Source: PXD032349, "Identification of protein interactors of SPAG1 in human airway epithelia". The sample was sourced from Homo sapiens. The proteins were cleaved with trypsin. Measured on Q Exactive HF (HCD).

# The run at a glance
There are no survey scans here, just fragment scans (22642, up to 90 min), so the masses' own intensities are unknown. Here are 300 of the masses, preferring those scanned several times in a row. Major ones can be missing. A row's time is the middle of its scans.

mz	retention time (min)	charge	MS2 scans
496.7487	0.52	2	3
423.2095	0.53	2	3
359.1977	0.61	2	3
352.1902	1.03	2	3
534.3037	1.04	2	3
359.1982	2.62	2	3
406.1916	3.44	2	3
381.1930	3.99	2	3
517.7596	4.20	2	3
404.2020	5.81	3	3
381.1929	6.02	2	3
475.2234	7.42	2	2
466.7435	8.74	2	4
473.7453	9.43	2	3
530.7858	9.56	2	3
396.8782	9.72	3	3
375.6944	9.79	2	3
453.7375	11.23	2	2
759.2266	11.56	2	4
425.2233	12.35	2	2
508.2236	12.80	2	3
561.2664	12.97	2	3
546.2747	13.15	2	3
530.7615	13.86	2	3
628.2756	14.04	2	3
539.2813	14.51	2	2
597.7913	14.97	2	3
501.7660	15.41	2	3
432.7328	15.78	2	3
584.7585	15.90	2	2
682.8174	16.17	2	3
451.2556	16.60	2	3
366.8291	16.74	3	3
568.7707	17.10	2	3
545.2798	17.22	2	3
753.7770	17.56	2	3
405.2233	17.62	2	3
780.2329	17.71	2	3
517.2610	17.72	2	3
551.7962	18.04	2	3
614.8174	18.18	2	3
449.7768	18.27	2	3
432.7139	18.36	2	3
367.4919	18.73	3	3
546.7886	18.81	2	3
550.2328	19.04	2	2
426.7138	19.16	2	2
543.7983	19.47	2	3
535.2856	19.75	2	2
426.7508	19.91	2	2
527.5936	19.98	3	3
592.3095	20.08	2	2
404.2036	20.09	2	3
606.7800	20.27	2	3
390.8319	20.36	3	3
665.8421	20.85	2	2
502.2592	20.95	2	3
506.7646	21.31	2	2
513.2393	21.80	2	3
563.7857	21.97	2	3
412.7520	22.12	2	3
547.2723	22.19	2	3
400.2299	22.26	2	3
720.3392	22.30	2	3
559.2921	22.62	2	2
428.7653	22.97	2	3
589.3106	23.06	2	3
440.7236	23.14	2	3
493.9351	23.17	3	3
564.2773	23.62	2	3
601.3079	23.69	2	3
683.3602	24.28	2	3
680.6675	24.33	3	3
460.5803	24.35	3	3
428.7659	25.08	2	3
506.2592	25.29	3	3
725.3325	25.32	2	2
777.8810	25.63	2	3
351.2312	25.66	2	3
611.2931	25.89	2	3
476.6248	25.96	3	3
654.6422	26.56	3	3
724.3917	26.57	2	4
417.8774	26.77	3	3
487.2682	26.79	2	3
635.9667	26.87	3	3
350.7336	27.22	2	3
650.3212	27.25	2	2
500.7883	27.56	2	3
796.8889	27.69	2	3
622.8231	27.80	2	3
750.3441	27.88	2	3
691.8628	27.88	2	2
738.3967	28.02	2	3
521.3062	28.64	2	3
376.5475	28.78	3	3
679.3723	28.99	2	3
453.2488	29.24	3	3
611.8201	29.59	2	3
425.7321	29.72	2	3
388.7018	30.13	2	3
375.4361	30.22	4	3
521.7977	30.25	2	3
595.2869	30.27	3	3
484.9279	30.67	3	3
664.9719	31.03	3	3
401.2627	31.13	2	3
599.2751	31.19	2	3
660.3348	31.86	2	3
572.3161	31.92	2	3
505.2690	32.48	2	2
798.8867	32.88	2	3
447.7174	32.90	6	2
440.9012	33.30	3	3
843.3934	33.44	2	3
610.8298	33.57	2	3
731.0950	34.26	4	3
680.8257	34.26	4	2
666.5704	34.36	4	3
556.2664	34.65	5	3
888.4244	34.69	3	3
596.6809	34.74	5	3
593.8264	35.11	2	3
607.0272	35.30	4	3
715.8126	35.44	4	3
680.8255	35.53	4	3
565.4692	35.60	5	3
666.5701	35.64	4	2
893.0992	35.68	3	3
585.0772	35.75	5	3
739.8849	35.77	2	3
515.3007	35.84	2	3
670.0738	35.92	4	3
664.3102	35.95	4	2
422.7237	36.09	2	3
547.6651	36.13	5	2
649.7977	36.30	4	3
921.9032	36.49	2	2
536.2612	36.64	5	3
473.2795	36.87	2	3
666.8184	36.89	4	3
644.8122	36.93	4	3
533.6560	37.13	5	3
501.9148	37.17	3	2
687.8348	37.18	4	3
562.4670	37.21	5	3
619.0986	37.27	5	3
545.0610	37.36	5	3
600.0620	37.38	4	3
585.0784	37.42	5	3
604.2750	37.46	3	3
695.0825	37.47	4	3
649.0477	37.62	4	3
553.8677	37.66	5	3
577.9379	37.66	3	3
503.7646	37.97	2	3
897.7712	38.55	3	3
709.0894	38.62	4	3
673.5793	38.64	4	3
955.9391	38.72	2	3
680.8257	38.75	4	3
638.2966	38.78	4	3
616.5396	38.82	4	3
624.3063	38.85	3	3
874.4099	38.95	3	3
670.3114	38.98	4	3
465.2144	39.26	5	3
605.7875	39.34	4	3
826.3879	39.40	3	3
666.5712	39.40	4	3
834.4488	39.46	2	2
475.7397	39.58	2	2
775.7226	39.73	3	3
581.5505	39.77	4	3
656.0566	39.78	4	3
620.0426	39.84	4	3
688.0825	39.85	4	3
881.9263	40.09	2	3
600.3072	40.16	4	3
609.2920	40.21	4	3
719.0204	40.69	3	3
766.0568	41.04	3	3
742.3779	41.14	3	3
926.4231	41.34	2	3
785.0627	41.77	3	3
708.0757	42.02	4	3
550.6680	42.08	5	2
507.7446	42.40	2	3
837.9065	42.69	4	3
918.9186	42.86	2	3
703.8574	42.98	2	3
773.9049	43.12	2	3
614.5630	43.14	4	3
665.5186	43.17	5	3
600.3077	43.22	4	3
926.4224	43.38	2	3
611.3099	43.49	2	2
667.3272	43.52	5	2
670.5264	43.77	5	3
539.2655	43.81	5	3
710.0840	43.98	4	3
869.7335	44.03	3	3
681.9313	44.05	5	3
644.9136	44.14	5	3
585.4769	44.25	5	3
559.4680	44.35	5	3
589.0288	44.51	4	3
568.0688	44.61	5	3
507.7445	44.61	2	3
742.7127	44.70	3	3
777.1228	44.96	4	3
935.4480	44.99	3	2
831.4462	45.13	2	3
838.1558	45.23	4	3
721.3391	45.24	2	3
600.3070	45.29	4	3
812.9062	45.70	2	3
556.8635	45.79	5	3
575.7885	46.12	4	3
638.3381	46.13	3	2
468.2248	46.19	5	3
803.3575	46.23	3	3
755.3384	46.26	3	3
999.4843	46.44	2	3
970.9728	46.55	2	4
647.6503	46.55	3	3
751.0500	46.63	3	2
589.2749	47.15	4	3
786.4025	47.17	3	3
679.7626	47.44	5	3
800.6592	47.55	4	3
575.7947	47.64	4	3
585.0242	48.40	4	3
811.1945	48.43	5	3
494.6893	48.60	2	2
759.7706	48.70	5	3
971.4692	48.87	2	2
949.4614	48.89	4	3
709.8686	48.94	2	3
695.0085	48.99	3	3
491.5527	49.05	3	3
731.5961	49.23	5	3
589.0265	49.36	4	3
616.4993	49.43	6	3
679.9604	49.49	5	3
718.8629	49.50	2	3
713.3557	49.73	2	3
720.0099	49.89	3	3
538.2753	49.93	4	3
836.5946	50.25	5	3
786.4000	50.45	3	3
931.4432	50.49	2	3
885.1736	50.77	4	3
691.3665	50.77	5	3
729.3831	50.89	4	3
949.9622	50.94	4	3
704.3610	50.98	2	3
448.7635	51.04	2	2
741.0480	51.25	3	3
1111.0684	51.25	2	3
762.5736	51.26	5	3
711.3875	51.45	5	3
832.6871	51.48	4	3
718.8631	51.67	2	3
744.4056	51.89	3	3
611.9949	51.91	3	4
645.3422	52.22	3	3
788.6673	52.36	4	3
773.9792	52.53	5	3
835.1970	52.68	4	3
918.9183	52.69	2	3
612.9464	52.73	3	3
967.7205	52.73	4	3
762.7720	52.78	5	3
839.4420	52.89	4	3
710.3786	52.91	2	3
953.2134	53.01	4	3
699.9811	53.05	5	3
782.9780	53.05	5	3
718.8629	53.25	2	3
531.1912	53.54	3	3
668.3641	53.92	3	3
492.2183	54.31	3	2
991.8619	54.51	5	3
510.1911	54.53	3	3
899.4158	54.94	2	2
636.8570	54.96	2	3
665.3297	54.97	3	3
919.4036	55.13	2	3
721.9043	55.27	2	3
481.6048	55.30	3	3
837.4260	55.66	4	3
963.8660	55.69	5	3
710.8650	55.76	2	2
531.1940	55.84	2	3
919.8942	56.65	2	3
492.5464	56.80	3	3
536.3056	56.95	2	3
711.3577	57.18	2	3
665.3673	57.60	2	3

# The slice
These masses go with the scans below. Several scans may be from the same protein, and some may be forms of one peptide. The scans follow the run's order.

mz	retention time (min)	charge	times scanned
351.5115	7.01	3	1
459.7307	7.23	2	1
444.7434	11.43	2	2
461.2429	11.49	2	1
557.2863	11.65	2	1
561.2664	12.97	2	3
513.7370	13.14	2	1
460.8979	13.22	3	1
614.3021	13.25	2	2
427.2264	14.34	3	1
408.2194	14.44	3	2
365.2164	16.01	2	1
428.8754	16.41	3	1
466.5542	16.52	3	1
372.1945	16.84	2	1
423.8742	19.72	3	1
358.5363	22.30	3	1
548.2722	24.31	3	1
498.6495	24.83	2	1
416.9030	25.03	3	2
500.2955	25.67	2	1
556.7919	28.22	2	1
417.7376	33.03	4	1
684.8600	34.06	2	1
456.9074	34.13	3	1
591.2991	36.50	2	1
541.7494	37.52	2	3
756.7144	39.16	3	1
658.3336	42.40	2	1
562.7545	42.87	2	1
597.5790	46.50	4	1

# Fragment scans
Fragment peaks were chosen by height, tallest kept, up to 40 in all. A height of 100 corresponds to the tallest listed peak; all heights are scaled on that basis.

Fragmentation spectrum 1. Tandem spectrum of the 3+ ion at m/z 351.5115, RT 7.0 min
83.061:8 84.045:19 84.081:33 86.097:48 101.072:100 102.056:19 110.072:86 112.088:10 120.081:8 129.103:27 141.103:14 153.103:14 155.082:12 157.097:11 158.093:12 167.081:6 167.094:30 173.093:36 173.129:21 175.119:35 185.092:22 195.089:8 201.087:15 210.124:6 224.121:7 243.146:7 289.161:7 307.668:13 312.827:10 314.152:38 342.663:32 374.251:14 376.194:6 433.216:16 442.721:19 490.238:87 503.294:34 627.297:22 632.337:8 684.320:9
ID: [+57.0215]-APSIHGGSGGR 0.35; alternatively APSIH[+57.0215]GGSGGR 0.30
The doubt is over which residue is modified.
Protein: Keratin, type I cytoskeletal 19 (KRT19, P08727) (or a close relative), if the peptide is right
Labelled peaks, taking the likeliest candidate: 86.10 is imm(L/I), 101.07 is a1, 110.07 is imm(H), 112.09 is imm(R-NH3), 157.10 is int PS-CO, 158.09 is y1-NH3, 167.08 is int PS-H2O, 167.09 is int HG-CO, 175.12 is y1, 185.09 is int PS, 195.09 is int HG, 289.16 is y3, 314.15 is y7²⁺, 376.19 is y4, 433.22 is y5, 490.24 is y6, 627.30 is y7

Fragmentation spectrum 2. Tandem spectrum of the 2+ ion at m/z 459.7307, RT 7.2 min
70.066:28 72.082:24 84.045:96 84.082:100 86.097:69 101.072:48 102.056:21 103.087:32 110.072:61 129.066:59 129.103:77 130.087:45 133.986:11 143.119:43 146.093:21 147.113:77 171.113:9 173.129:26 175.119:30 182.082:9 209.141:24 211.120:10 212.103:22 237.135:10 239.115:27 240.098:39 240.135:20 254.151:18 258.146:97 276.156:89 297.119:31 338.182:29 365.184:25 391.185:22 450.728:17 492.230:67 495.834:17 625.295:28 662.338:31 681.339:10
ID: QQGITDEK 0.99
Protein: Sperm-associated antigen 1 (SPAG1, Q07617)
Labelled peaks: 84.05 is imm(E-H2O), 84.08 is imm(K-NH3), 86.10 is imm(L/I), 101.07 is a1, 102.06 is imm(E), 129.10 is y1-H2O, 130.09 is y1-NH3, 143.12 is int GI-CO, 147.11 is y1, 171.11 is int GI, 239.12 is b2-H2O, 240.10 is b2-NH3, 258.15 is y2-H2O, 276.16 is y2, 297.12 is b3-NH3, 391.19 is y3, 450.73 is precursor-H2O²⁺, 492.23 is y4, 625.30 is b6-H2O, 662.34 is y6

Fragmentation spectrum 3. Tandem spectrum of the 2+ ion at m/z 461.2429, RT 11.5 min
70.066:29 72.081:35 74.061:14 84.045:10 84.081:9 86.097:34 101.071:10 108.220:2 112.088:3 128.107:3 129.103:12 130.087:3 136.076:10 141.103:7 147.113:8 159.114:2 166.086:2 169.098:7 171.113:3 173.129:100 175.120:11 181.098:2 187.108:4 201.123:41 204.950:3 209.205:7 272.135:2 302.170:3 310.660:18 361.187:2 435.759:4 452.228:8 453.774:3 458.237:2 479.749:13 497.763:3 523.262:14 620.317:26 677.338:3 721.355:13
ID: TVTPAYNR 0.98
Protein: Tight junction protein 1 (TJP1, Q07157)
Labelled peaks: 70.07 is imm(P), 72.08 is imm(V), 74.06 is a1, 112.09 is imm(R-NH3), 136.08 is imm(Y), 141.10 is int PA-CO, 169.10 is int PA, 173.13 is a2, 175.12 is y1, 201.12 is b2, 272.14 is y2-NH3, 302.17 is b3, 310.66 is y5²⁺, 361.19 is y6²⁺, 452.23 is y3, 523.26 is y4, 620.32 is y5, 721.36 is y6

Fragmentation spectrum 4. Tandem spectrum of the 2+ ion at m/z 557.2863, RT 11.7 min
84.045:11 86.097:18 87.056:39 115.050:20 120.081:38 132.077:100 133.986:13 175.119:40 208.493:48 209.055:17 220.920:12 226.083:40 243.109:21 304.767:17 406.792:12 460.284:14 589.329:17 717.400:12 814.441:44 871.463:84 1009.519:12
ID: NQGPQESVVR 0.99
Protein: Periplakin (PPL, O60437)
Labelled peaks: 84.05 is imm(E-H2O), 87.06 is a1, 175.12 is y1, 226.08 is b2-NH3, 243.11 is b2, 460.28 is y4, 589.33 is y5, 814.44 is y7, 871.46 is y8

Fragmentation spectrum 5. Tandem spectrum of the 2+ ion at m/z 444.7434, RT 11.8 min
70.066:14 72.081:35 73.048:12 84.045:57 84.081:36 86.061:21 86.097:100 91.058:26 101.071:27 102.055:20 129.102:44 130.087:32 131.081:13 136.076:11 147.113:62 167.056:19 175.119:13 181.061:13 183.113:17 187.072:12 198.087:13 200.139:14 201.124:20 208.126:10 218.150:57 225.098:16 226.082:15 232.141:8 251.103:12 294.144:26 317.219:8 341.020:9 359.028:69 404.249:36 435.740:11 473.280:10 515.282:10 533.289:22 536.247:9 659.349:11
ID: QNLESVAK 0.99
Protein: Sciellin (SCEL, O95171)
Labelled peaks: 72.08 is imm(V), 84.05 is imm(E-H2O), 84.08 is imm(K-NH3), 86.10 is imm(L/I), 101.07 is a1, 102.06 is imm(E), 129.10 is y1-H2O, 130.09 is y1-NH3, 147.11 is y1, 200.14 is y2-H2O, 201.12 is y2-NH3, 218.15 is y2, 225.10 is b2-H2O, 226.08 is b2-NH3, 317.22 is y3, 404.25 is y4, 435.74 is precursor-H2O²⁺, 515.28 is y5-H2O, 533.29 is y5

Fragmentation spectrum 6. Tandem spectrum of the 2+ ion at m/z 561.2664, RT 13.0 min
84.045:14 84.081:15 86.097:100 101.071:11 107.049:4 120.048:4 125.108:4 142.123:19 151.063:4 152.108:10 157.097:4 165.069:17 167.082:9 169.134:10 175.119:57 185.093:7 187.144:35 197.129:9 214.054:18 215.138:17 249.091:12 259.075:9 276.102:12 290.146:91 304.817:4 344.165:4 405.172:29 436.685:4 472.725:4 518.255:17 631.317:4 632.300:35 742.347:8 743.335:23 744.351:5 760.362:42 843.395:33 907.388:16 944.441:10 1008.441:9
ID: ITM[+15.9949]QNLN[+0.9840]DR 0.50; alternatively LTM[+15.9949]QNLN[+0.9840]DR 0.50
Mass alone cannot separate the I and L versions.
Protein: Keratin, type I cytoskeletal 19 (KRT19, P08727) (or a close relative)
Labelled peaks, taking the likeliest candidate: 84.05 is imm(Q-NH3), 86.10 is imm(L/I), 101.07 is imm(Q), 175.12 is y1, 187.14 is a2, 197.13 is b2-H2O, 215.14 is b2, 249.09 is int TM[+15.9949], 276.10 is int M[+15.9949]Q, 290.15 is y2, 344.17 is b3-H2O, 405.17 is y3, 518.26 is y4, 632.30 is y5, 742.35 is y6-H2O, 743.34 is y6-NH3, 760.36 is y6, 843.40 is y7-CH4SO, 907.39 is y7, 944.44 is y8-CH4SO, 1008.44 is y8

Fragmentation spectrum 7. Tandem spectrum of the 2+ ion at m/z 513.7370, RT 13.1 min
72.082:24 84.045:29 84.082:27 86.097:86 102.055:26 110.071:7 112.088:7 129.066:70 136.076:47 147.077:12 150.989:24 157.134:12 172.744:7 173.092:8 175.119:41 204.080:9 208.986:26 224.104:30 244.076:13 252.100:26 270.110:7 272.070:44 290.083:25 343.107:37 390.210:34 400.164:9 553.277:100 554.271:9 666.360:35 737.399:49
ID: EC[+57.0215]AIYTNR 0.99
Protein: Sperm-associated antigen 1 (SPAG1, Q07617)
Labelled peaks: 84.05 is imm(E-H2O), 86.10 is imm(L/I), 102.06 is a1, 112.09 is imm(R-NH3), 136.08 is imm(Y), 175.12 is y1, 272.07 is b2-H2O, 290.08 is b2, 343.11 is b3-H2O, 390.21 is y3, 553.28 is y4, 666.36 is y5, 737.40 is y6

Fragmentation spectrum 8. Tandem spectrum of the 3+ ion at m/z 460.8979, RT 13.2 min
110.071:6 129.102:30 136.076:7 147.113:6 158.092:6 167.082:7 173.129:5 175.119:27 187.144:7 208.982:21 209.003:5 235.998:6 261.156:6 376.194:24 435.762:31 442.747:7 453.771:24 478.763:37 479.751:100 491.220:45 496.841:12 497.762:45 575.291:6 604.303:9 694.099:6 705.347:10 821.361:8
ID: DKIM[+15.9949]ATTIDNSR 0.98
Protein: Keratin, type I cytoskeletal 15 (KRT15, P19012) (or a close relative), a common contaminant
Labelled peaks: 158.09 is y1-NH3, 175.12 is y1, 376.19 is y3, 491.22 is y4, 575.29 is b5, 604.30 is y5, 705.35 is y6

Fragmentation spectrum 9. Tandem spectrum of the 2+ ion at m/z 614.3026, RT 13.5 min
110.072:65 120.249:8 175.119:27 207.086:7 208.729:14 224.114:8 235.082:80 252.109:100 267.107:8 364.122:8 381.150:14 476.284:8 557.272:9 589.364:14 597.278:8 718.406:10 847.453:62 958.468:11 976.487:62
ID: NHEEEISTLR 0.99
Protein: Keratin, type I cytoskeletal 19 (KRT19, P08727) (or a close relative)
Labelled peaks: 110.07 is imm(H), 175.12 is y1, 224.11 is a2, 235.08 is b2-NH3, 252.11 is b2, 267.11 is int HE, 364.12 is b3-NH3, 381.15 is b3, 476.28 is y4, 557.27 is y9²⁺, 589.36 is y5, 718.41 is y6, 847.45 is y7, 958.47 is y8-H2O, 976.49 is y8

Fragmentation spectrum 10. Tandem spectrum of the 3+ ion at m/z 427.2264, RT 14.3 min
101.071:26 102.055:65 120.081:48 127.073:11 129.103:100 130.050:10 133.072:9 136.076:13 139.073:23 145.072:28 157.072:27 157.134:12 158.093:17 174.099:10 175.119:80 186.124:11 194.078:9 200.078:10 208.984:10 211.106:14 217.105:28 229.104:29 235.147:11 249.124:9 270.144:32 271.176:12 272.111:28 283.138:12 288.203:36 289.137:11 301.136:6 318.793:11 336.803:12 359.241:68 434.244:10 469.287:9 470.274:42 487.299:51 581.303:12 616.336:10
ID: [+57.0215]-TKFETEQALR 0.60; alternatively TK[+57.0215]FETEQALR 0.10
The doubt is over which residue is modified.
Protein: Keratin, type I cytoskeletal 19 (KRT19, P08727) (or a close relative), if the peptide is right
Labelled peaks, taking the likeliest candidate: 101.07 is imm(Q), 102.06 is imm(E), 120.08 is imm(F), 158.09 is y1-NH3, 175.12 is y1, 270.14 is b2-NH3, 271.18 is y2-NH3, 288.20 is y2, 359.24 is y3, 434.24 is b3, 469.29 is y4-H2O, 470.27 is y4-NH3, 487.30 is y4, 616.34 is y5

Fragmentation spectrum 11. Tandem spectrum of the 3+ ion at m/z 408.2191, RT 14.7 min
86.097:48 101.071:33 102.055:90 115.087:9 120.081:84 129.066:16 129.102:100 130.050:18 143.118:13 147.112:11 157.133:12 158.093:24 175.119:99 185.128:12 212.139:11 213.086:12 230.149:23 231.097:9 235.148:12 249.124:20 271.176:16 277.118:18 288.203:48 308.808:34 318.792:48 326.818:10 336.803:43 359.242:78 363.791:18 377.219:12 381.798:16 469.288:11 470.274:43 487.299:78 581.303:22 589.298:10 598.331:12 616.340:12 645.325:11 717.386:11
ID: TKFETEQALR 0.98
Protein: Keratin, type I cytoskeletal 19 (KRT19, P08727) (or a close relative)
Labelled peaks: 86.10 is imm(L/I), 101.07 is imm(Q), 102.06 is imm(E), 120.08 is imm(F), 157.13 is int AL-CO, 158.09 is y1-NH3, 175.12 is y1, 185.13 is int AL, 212.14 is b2-H2O, 213.09 is int ET-H2O, 230.15 is b2, 231.10 is int ET, 249.12 is int FE-CO, 271.18 is y2-NH3, 277.12 is int FE, 288.20 is y2, 359.24 is y3, 377.22 is b3, 469.29 is y4-H2O, 470.27 is y4-NH3, 487.30 is y4, 589.30 is b5-H2O, 598.33 is y5-H2O, 616.34 is y5, 717.39 is y6

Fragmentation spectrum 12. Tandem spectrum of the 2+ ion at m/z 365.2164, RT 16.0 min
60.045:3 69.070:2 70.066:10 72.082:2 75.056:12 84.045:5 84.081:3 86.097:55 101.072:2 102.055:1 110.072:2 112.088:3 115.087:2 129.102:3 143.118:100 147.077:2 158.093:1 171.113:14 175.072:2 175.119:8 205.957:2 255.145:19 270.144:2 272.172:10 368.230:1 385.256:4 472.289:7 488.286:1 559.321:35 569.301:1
ID: GISSLPR 0.99
Protein: LIM domain only protein 7 (LMO7, Q8WWI1)
Labelled peaks: 60.05 is imm(S), 70.07 is imm(P), 86.10 is imm(L/I), 112.09 is imm(R-NH3), 143.12 is a2, 147.08 is int SS-CO, 158.09 is y1-NH3, 171.11 is b2, 175.07 is int SS, 175.12 is y1, 255.15 is y2-NH3, 272.17 is y2, 368.23 is y3-NH3, 385.26 is y3, 472.29 is y4, 559.32 is y5

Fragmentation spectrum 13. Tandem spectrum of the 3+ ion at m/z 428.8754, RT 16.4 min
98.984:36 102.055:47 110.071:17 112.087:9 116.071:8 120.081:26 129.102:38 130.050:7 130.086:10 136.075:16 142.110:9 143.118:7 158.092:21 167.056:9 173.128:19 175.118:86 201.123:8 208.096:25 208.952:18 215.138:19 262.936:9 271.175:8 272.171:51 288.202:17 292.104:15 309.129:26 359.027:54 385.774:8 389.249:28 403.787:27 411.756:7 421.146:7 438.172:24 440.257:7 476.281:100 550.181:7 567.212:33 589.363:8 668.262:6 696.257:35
ID: [+57.0215]-NHEEEISTLR 0.45; alternatively NH[+57.0215]EEEISTLR 0.30
The doubt is over which residue is modified.
Protein: Keratin, type I cytoskeletal 19 (KRT19, P08727) (or a close relative), if the peptide is right
Labelled peaks, taking the likeliest candidate: 102.06 is imm(E), 110.07 is imm(H), 112.09 is imm(R-NH3), 158.09 is y1-NH3, 173.13 is int IS-CO, 175.12 is y1, 201.12 is int IS, 215.14 is int TL, 271.18 is y2-NH3, 288.20 is y2, 292.10 is b2-NH3, 309.13 is b2, 389.25 is y3, 421.15 is b3-NH3, 438.17 is b3, 476.28 is y4, 550.18 is b4-NH3, 567.21 is b4, 589.36 is y5, 668.26 is a5, 696.26 is b5

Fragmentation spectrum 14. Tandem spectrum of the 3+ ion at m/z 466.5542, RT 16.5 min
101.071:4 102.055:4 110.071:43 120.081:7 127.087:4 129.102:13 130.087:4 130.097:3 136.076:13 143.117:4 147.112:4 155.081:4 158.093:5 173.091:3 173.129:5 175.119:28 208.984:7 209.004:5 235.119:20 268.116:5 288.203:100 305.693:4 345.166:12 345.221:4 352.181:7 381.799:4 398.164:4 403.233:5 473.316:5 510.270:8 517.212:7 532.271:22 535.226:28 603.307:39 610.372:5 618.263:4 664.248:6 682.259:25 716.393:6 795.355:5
ID: HPQGDM[+15.9949]IAEDIR 0.99
Protein: Periplakin (PPL, O60437)
Labelled peaks: 101.07 is imm(Q), 102.06 is imm(E), 110.07 is imm(H), 158.09 is y1-NH3, 175.12 is y1, 235.12 is b2, 268.12 is b5²⁺, 288.20 is y2, 345.17 is b3-H2O, 398.16 is int PQGD, 403.23 is y3, 517.21 is b5-H2O, 532.27 is y4, 535.23 is b5, 603.31 is y5, 618.26 is b6-CH4SO, 664.25 is b6-H2O, 682.26 is b6, 716.39 is y6

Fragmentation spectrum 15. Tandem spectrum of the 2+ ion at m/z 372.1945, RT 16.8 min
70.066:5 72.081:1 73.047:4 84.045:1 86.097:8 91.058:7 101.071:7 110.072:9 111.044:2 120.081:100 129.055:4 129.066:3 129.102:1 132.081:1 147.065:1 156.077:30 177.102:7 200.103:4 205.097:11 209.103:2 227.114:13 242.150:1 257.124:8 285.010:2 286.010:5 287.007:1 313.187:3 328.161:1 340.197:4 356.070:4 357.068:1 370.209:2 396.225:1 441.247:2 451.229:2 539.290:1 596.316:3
ID: FGAQLAH 0.98
Protein: Keratin, type I cytoskeletal 19 (KRT19, P08727) (or a close relative)
Labelled peaks: 84.05 is imm(Q-NH3), 86.10 is imm(L/I), 101.07 is imm(Q), 110.07 is imm(H), 120.08 is imm(F), 129.07 is int GA, 156.08 is y1, 177.10 is a2, 200.10 is int AQ, 205.10 is b2, 209.10 is y2-H2O, 227.11 is y2, 242.15 is int QL, 257.12 is int GAQ, 313.19 is int AQL, 340.20 is y3, 370.21 is int GAQL, 451.23 is y4-NH3, 539.29 is y5, 596.32 is y6

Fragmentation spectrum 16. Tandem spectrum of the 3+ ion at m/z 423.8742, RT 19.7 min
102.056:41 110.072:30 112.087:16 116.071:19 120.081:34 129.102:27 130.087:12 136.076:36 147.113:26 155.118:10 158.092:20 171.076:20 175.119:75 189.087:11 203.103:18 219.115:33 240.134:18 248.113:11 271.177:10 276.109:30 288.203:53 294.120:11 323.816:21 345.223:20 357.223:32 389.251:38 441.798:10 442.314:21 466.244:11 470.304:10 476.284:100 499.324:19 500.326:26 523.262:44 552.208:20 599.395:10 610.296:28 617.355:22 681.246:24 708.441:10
Relative to scan 9, this peptide measures about 42.01 Da heavier. Recurring here: scan 9's y1 and y4. Shifted by that mass: scan 9's b2 to 294.12.
ID: [+42.0106]-NHEEEISTLR 0.90
Protein: Keratin, type I cytoskeletal 19 (KRT19, P08727) (or a close relative)
Labelled peaks: 102.06 is imm(E), 110.07 is imm(H), 112.09 is imm(R-NH3), 158.09 is y1-NH3, 175.12 is y1, 271.18 is y2-NH3, 276.11 is b2-H2O, 288.20 is y2, 294.12 is b2, 389.25 is y3, 476.28 is y4, 552.21 is b4, 681.25 is b5

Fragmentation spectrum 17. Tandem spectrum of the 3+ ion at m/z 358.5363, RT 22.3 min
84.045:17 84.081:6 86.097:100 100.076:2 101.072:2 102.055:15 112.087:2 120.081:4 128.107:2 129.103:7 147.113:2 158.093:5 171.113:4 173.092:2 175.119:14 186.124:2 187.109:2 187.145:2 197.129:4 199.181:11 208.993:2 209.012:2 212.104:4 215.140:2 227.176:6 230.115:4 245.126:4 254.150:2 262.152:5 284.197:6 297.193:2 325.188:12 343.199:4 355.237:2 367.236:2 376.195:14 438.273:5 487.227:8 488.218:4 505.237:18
ID: ILGATIENSR 0.99
Protein: Keratin, type I cytoskeletal 19 (KRT19, P08727) (or a close relative)
Labelled peaks: 84.05 is imm(E-H2O), 86.10 is imm(L/I), 102.06 is imm(E), 112.09 is imm(R-NH3), 158.09 is y1-NH3, 171.11 is int LG, 173.09 is int AT, 175.12 is y1, 187.15 is int TI-CO, 197.13 is int TI-H2O, 199.18 is a2, 212.10 is int GAT-H2O, 215.14 is int TI, 227.18 is b2, 230.12 is int GAT, 245.13 is y2-NH3, 262.15 is y2, 284.20 is b3, 343.20 is int LGAT, 355.24 is b4, 376.20 is y3, 438.27 is b5-H2O, 487.23 is y4-H2O, 505.24 is y4

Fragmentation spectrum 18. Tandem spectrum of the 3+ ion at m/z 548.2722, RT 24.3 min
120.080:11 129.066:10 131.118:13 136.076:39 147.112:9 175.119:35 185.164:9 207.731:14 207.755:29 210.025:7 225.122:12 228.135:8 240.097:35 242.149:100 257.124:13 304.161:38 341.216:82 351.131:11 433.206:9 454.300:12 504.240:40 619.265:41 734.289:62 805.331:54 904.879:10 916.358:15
ID: IQVLQQQADDAEER 0.99
Protein: Isoform 2 of Tropomyosin alpha-3 chain (TPM3, P06753-2) (or a close relative)
Labelled peaks: 175.12 is y1, 225.12 is b2-NH3, 228.14 is int QV, 242.15 is b2, 257.12 is int QQ, 304.16 is y2, 341.22 is b3, 433.21 is y3, 454.30 is b4, 504.24 is y4, 619.27 is y5, 734.29 is y6, 805.33 is y7, 916.36 is y8-NH3

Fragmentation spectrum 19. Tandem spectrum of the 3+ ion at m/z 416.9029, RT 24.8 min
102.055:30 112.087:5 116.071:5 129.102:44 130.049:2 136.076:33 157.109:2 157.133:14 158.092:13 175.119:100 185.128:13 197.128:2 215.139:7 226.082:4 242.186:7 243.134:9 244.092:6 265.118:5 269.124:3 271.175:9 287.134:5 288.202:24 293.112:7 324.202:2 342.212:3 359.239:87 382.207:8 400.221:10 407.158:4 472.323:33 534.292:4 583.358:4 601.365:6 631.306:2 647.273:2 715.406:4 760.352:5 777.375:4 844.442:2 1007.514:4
ID: LKYENELALR 0.95
Protein: Keratin, type I cytoskeletal 15 (KRT15, P19012) (or a close relative), a common contaminant
Labelled peaks: 102.06 is imm(E), 112.09 is imm(R-NH3), 136.08 is imm(Y), 157.11 is y1-H2O, 157.13 is int LA-CO, 158.09 is y1-NH3, 175.12 is y1, 185.13 is int LA, 215.14 is int EL-CO, 226.08 is int EN-H2O, 242.19 is b2, 243.13 is int EL, 244.09 is int EN, 265.12 is int YE-CO, 271.18 is y2-NH3, 288.20 is y2, 293.11 is int YE, 342.21 is y3-NH3, 359.24 is y3, 407.16 is int YEN, 472.32 is y4, 534.29 is b4, 583.36 is y5-H2O, 601.37 is y5, 631.31 is b5-NH3, 715.41 is y6, 760.35 is b6-NH3, 777.38 is b6, 1007.51 is y8

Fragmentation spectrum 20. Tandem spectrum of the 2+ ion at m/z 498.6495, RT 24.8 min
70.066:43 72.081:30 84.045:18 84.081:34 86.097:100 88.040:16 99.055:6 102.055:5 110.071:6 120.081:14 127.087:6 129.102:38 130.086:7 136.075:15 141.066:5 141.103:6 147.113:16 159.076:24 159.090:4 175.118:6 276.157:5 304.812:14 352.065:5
ID: not identified

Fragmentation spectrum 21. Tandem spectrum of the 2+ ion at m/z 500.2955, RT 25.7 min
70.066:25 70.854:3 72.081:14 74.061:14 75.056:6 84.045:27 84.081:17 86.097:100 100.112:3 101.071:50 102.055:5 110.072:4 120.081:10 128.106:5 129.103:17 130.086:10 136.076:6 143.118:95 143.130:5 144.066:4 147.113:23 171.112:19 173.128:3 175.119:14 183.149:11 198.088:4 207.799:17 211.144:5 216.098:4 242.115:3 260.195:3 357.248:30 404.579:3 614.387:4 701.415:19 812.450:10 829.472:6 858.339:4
ID: GIQSLGSPIK 0.99
Protein: Sciellin (SCEL, O95171)
Labelled peaks: 70.07 is imm(P), 84.05 is imm(Q-NH3), 84.08 is imm(K-NH3), 86.10 is imm(L/I), 101.07 is imm(Q), 129.10 is y1-H2O, 130.09 is y1-NH3, 143.12 is a2, 147.11 is y1, 171.11 is b2, 183.15 is int PI-CO, 198.09 is int QS-H2O, 211.14 is int PI, 216.10 is int QS, 260.20 is y2, 357.25 is y3, 614.39 is y6, 701.42 is y7, 812.45 is y8-NH3, 829.47 is y8

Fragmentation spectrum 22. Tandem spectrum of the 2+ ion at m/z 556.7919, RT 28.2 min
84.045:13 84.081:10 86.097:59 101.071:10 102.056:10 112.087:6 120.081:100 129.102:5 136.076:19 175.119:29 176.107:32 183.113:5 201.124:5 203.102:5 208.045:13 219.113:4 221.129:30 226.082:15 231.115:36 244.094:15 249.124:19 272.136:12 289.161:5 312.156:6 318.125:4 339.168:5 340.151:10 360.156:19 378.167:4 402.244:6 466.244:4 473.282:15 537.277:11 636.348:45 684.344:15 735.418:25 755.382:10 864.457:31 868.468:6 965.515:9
ID: FTEVYAINR 0.99
Protein: Periplakin (PPL, O60437)
Labelled peaks: 84.05 is imm(E-H2O), 86.10 is imm(L/I), 102.06 is imm(E), 112.09 is imm(R-NH3), 120.08 is imm(F), 136.08 is imm(Y), 175.12 is y1, 221.13 is a2, 231.12 is b2-H2O, 249.12 is b2, 272.14 is y2-NH3, 289.16 is y2, 360.16 is b3-H2O, 378.17 is b3, 402.24 is y3, 473.28 is y4, 636.35 is y5, 735.42 is y6, 864.46 is y7, 965.52 is y8
Further peaks fit a co-eluting peptide: QDIAFAYQR, 2+, precursor 556.28. Ions: 244.09 is b2, 466.24 is y3, 537.28 is y4, 684.34 is y5, 755.38 is y6, 868.47 is y7

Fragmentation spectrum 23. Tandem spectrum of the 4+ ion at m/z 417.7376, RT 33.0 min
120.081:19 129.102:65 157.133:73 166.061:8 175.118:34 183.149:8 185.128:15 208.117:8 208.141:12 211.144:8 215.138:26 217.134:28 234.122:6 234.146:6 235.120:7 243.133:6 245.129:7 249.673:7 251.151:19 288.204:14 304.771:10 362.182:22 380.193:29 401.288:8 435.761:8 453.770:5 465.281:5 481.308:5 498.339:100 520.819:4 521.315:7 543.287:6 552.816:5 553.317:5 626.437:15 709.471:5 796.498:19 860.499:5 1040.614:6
ID: ALELHPFSM[+15.9949]KPLLR 0.99
Protein: Sperm-associated antigen 1 (SPAG1, Q07617)
Labelled peaks: 120.08 is imm(F), 157.13 is a2, 175.12 is y1, 183.15 is int PL-CO, 185.13 is b2, 211.14 is int PL, 215.14 is int LE-CO, 217.13 is int PF-CO, 235.12 is int HP, 243.13 is int LE, 245.13 is int PF, 249.67 is y4²⁺, 251.15 is int LH, 288.20 is y2, 362.18 is int ELH-H2O, 380.19 is int ELH, 401.29 is y3, 481.31 is y4-NH3, 498.34 is y4, 520.82 is y9-CH4SO²⁺, 552.82 is y9²⁺, 553.32 is y9²⁺ M+1, 626.44 is y5, 709.47 is y6-CH4SO, 860.50 is y7

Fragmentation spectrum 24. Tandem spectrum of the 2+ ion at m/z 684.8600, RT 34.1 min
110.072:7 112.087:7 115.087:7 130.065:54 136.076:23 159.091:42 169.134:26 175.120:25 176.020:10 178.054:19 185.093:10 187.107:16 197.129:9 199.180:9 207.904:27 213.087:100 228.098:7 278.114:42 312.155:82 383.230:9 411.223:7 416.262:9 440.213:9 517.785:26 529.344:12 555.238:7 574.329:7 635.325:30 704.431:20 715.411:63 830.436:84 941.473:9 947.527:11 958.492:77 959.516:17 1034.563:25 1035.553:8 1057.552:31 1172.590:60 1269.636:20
ID: VPDVQDGELQLR 0.99
Protein: Isoform 3 of Plectin (PLEC, Q15149-3)
Labelled peaks: 112.09 is imm(R-NH3), 169.13 is a2, 175.12 is y1, 185.09 is int PD-CO, 197.13 is b2, 213.09 is int PD, 312.16 is b3, 383.23 is a4, 411.22 is b4, 416.26 is y3, 440.21 is int PDVQ, 529.34 is y4, 555.24 is int PDVQD, 635.33 is y11²⁺, 715.41 is y6, 830.44 is y7, 941.47 is y8-NH3, 958.49 is y8, 1057.55 is y9, 1172.59 is y10, 1269.64 is y11

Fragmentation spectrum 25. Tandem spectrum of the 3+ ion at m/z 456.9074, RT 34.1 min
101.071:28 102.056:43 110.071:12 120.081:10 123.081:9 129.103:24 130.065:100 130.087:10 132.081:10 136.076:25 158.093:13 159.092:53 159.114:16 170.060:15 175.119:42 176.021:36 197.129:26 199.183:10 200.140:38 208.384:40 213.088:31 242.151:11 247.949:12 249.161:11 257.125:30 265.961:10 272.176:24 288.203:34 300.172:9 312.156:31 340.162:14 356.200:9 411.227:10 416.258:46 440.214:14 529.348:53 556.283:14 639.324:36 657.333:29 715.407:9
The same neutral mass as scan 24, at another charge and at about the same time. Shared peaks include scan 24's b2, b3, b4, y1, y3, y4 and y6.
ID: VPDVQDGELQLR 0.99
Protein: Isoform 3 of Plectin (PLEC, Q15149-3)
Labelled peaks: 101.07 is imm(Q), 102.06 is imm(E), 158.09 is y1-NH3, 175.12 is y1, 197.13 is b2, 288.20 is y2, 312.16 is b3, 411.23 is b4, 416.26 is y3, 440.21 is int PDVQ, 529.35 is y4, 715.41 is y6

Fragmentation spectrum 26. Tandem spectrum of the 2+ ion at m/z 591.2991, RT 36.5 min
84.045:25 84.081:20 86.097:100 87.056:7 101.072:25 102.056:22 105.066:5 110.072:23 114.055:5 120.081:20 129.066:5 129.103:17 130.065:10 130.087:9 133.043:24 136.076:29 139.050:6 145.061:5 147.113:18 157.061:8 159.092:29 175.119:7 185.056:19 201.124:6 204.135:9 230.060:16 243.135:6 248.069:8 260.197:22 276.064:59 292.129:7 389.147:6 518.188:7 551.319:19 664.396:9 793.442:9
ID: C[+57.0215]DLEIYQLK 0.99
Protein: Periplakin (PPL, O60437)
Labelled peaks: 84.05 is imm(E-H2O), 84.08 is imm(K-NH3), 86.10 is imm(L/I), 101.07 is imm(Q), 102.06 is imm(E), 129.10 is y1-H2O, 130.09 is y1-NH3, 133.04 is a1, 136.08 is imm(Y), 147.11 is y1, 243.14 is int LE, 248.07 is a2, 260.20 is y2, 276.06 is b2, 292.13 is int YQ, 389.15 is b3, 518.19 is b4, 551.32 is y4, 664.40 is y5, 793.44 is y6

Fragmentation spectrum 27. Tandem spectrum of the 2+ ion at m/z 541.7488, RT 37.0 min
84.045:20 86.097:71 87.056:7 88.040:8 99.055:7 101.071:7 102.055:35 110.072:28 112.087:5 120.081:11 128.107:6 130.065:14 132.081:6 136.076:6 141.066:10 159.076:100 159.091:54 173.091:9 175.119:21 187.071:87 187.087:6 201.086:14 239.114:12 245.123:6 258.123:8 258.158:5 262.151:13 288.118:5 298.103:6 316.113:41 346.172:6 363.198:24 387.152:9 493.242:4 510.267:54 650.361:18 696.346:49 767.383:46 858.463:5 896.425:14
ID: DAEAWFTSR 0.99
Protein: Keratin, type I cytoskeletal 19 (KRT19, P08727) (or a close relative)
Labelled peaks: 84.05 is imm(E-H2O), 88.04 is a1, 102.06 is imm(E), 112.09 is imm(R-NH3), 120.08 is imm(F), 159.08 is a2, 159.09 is imm(W), 173.09 is int AE-CO, 175.12 is y1, 187.07 is b2, 201.09 is int AE, 245.12 is y2-NH3, 258.12 is int AW, 262.15 is y2, 288.12 is a3, 298.10 is b3-H2O, 316.11 is b3, 346.17 is y3-NH3, 363.20 is y3, 387.15 is b4, 493.24 is y4-NH3, 510.27 is y4, 696.35 is y5, 767.38 is y6, 896.43 is y7

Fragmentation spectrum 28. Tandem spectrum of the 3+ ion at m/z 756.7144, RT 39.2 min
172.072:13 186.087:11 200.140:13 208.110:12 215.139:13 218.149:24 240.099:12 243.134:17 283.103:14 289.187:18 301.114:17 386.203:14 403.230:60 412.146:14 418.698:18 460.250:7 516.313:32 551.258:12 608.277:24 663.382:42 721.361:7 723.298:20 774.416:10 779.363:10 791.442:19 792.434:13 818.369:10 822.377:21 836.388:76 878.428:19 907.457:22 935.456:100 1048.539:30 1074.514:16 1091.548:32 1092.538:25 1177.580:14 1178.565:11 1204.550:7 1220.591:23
ID: not identified

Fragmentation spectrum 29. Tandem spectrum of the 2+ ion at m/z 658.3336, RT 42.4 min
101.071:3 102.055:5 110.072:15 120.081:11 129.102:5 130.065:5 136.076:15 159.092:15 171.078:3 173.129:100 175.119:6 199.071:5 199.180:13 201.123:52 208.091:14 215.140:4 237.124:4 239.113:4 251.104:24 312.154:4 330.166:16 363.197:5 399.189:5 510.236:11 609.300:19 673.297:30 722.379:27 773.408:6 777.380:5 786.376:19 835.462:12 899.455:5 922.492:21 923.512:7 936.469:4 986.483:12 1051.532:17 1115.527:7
ID: SLESLIYM[+15.9949]STR 0.99
Protein: Sciellin (SCEL, O95171)
Labelled peaks: 102.06 is imm(E), 136.08 is imm(Y), 173.13 is a2, 175.12 is y1, 201.12 is b2, 312.15 is b3-H2O, 330.17 is b3, 363.20 is y3, 399.19 is b4-H2O, 510.24 is y4, 609.30 is y5-CH4SO, 673.30 is y5, 722.38 is y6-CH4SO, 786.38 is y6, 835.46 is y7-CH4SO, 899.46 is y7, 922.49 is y8-CH4SO, 986.48 is y8, 1051.53 is y9-CH4SO, 1115.53 is y9

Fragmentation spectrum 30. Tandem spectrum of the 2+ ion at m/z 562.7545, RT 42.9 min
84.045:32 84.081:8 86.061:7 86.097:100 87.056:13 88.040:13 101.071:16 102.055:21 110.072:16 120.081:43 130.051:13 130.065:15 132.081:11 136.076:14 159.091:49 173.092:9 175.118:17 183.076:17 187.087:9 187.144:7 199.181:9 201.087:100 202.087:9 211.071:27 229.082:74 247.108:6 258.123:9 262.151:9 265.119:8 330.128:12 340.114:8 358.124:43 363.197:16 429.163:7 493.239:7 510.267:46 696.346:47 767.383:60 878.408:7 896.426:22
Against scan 27, this peptide measures about 42.01 Da heavier. Shared peaks include that scan's y1, y2, y3, y4, y5, y6 and y7. Shifted by that mass: that scan's b2 to 229.08, b3 to 358.12, b4 to 429.16.
ID: [+42.0106]-DAEAWFTSR 0.75
Protein: Keratin, type I cytoskeletal 19 (KRT19, P08727) (or a close relative), if the peptide is right
Labelled peaks: 84.05 is imm(E-H2O), 88.04 is imm(D), 102.06 is imm(E), 120.08 is imm(F), 130.05 is a1, 159.09 is imm(W), 175.12 is y1, 201.09 is a2, 211.07 is b2-H2O, 229.08 is b2, 258.12 is int AW, 262.15 is y2, 330.13 is a3, 340.11 is b3-H2O, 358.12 is b3, 363.20 is y3, 429.16 is b4, 493.24 is y4-NH3, 510.27 is y4, 696.35 is y5, 767.38 is y6, 878.41 is y7-H2O, 896.43 is y7

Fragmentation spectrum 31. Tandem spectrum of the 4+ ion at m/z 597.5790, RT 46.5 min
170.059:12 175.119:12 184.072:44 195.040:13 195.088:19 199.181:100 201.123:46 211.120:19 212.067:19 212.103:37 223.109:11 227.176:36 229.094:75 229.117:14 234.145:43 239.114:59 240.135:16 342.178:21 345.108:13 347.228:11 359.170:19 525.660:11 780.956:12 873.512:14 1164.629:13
ID: NNLIEKDPSLVYQHLLYLSK 0.90
Protein: Sperm-associated antigen 1 (SPAG1, Q07617)
Labelled peaks: 212.07 is b2-NH3, 229.09 is b2, 234.15 is y2, 342.18 is b3, 347.23 is y3, 780.96 is y13²⁺, 873.51 is y7, 1164.63 is y9

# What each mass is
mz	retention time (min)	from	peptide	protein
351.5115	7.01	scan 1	[+57.0215]-APSIHGGSGGR (only a guess)	KRT19 (or a close relative), if the peptide is right
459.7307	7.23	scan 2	QQGITDEK	SPAG1
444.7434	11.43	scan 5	QNLESVAK	SCEL
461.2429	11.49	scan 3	TVTPAYNR	TJP1
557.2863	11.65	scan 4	NQGPQESVVR	PPL
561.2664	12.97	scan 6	ITM[+15.9949]QNLN[+0.9840]DR (I or L uncertain)	KRT19 (or a close relative)
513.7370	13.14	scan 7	EC[+57.0215]AIYTNR	SPAG1
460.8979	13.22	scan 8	DKIM[+15.9949]ATTIDNSR	KRT15 (or a close relative), a contaminant
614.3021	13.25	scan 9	NHEEEISTLR	KRT19 (or a close relative)
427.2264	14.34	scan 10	[+57.0215]-TKFETEQALR (uncertain)	KRT19 (or a close relative), if the peptide is right
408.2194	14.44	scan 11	TKFETEQALR	KRT19 (or a close relative)
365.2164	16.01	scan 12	GISSLPR	LMO7
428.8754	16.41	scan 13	[+57.0215]-NHEEEISTLR (only a guess)	KRT19 (or a close relative), if the peptide is right
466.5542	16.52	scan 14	HPQGDM[+15.9949]IAEDIR	PPL
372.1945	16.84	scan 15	FGAQLAH	KRT19 (or a close relative)
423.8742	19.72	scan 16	[+42.0106]-NHEEEISTLR	KRT19 (or a close relative)
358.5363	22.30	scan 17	ILGATIENSR	KRT19 (or a close relative)
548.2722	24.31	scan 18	IQVLQQQADDAEER	TPM3 (or a close relative)
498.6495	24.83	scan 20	unknown	-
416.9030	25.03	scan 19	LKYENELALR	KRT15 (or a close relative), a contaminant
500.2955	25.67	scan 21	GIQSLGSPIK	SCEL
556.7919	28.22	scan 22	FTEVYAINR	PPL
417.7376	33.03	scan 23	ALELHPFSM[+15.9949]KPLLR	SPAG1
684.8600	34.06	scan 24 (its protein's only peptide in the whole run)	VPDVQDGELQLR	PLEC (rests on one peptide)
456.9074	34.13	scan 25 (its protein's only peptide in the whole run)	VPDVQDGELQLR	PLEC (rests on one peptide)
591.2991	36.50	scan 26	C[+57.0215]DLEIYQLK	PPL
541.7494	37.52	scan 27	DAEAWFTSR	KRT19 (or a close relative)
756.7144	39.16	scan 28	unknown	-
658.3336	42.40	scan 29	SLESLIYM[+15.9949]STR	SCEL
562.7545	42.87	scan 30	[+42.0106]-DAEAWFTSR (uncertain)	KRT19 (or a close relative), if the peptide is right
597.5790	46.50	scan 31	NNLIEKDPSLVYQHLLYLSK	SPAG1

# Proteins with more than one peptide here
- Scans 2, 7, 23 and 31: 4 peptides of Sperm-associated antigen 1 (SPAG1, Q07617). These scans cover residues 513-526, 614-621, 656-663 and 859-878 of its 926 residues.
- Scans 4, 14, 22 and 26: 4 peptides of Periplakin (PPL, O60437). These scans cover residues 97-108, 846-854, 925-934 and 1265-1273 of its 1756 residues.
- Scans 5, 21 and 29: 3 peptides of Sciellin (SCEL, O95171). These scans cover residues 289-299, 306-315 and 328-335 of its 688 residues.
- Scans 6, 9, 11, 15, 16, 17 and 27: 6 peptides of Keratin, type I cytoskeletal 19 (KRT19, P08727). These scans cover residues 82-90, 141-150, 167-176, 217-226, 266-274 and 331-337 of its 400 residues. 2 of the peptides could also come from a close relative. Scans 1, 10, 13 and 30 may belong here too.
- Scans 8 and 19: 2 peptides of Keratin, type I cytoskeletal 15 (KRT15, P19012), a common contaminant. These scans cover residues 165-176 and 193-202 of its 456 residues. 1 of the peptides could also come from a close relative.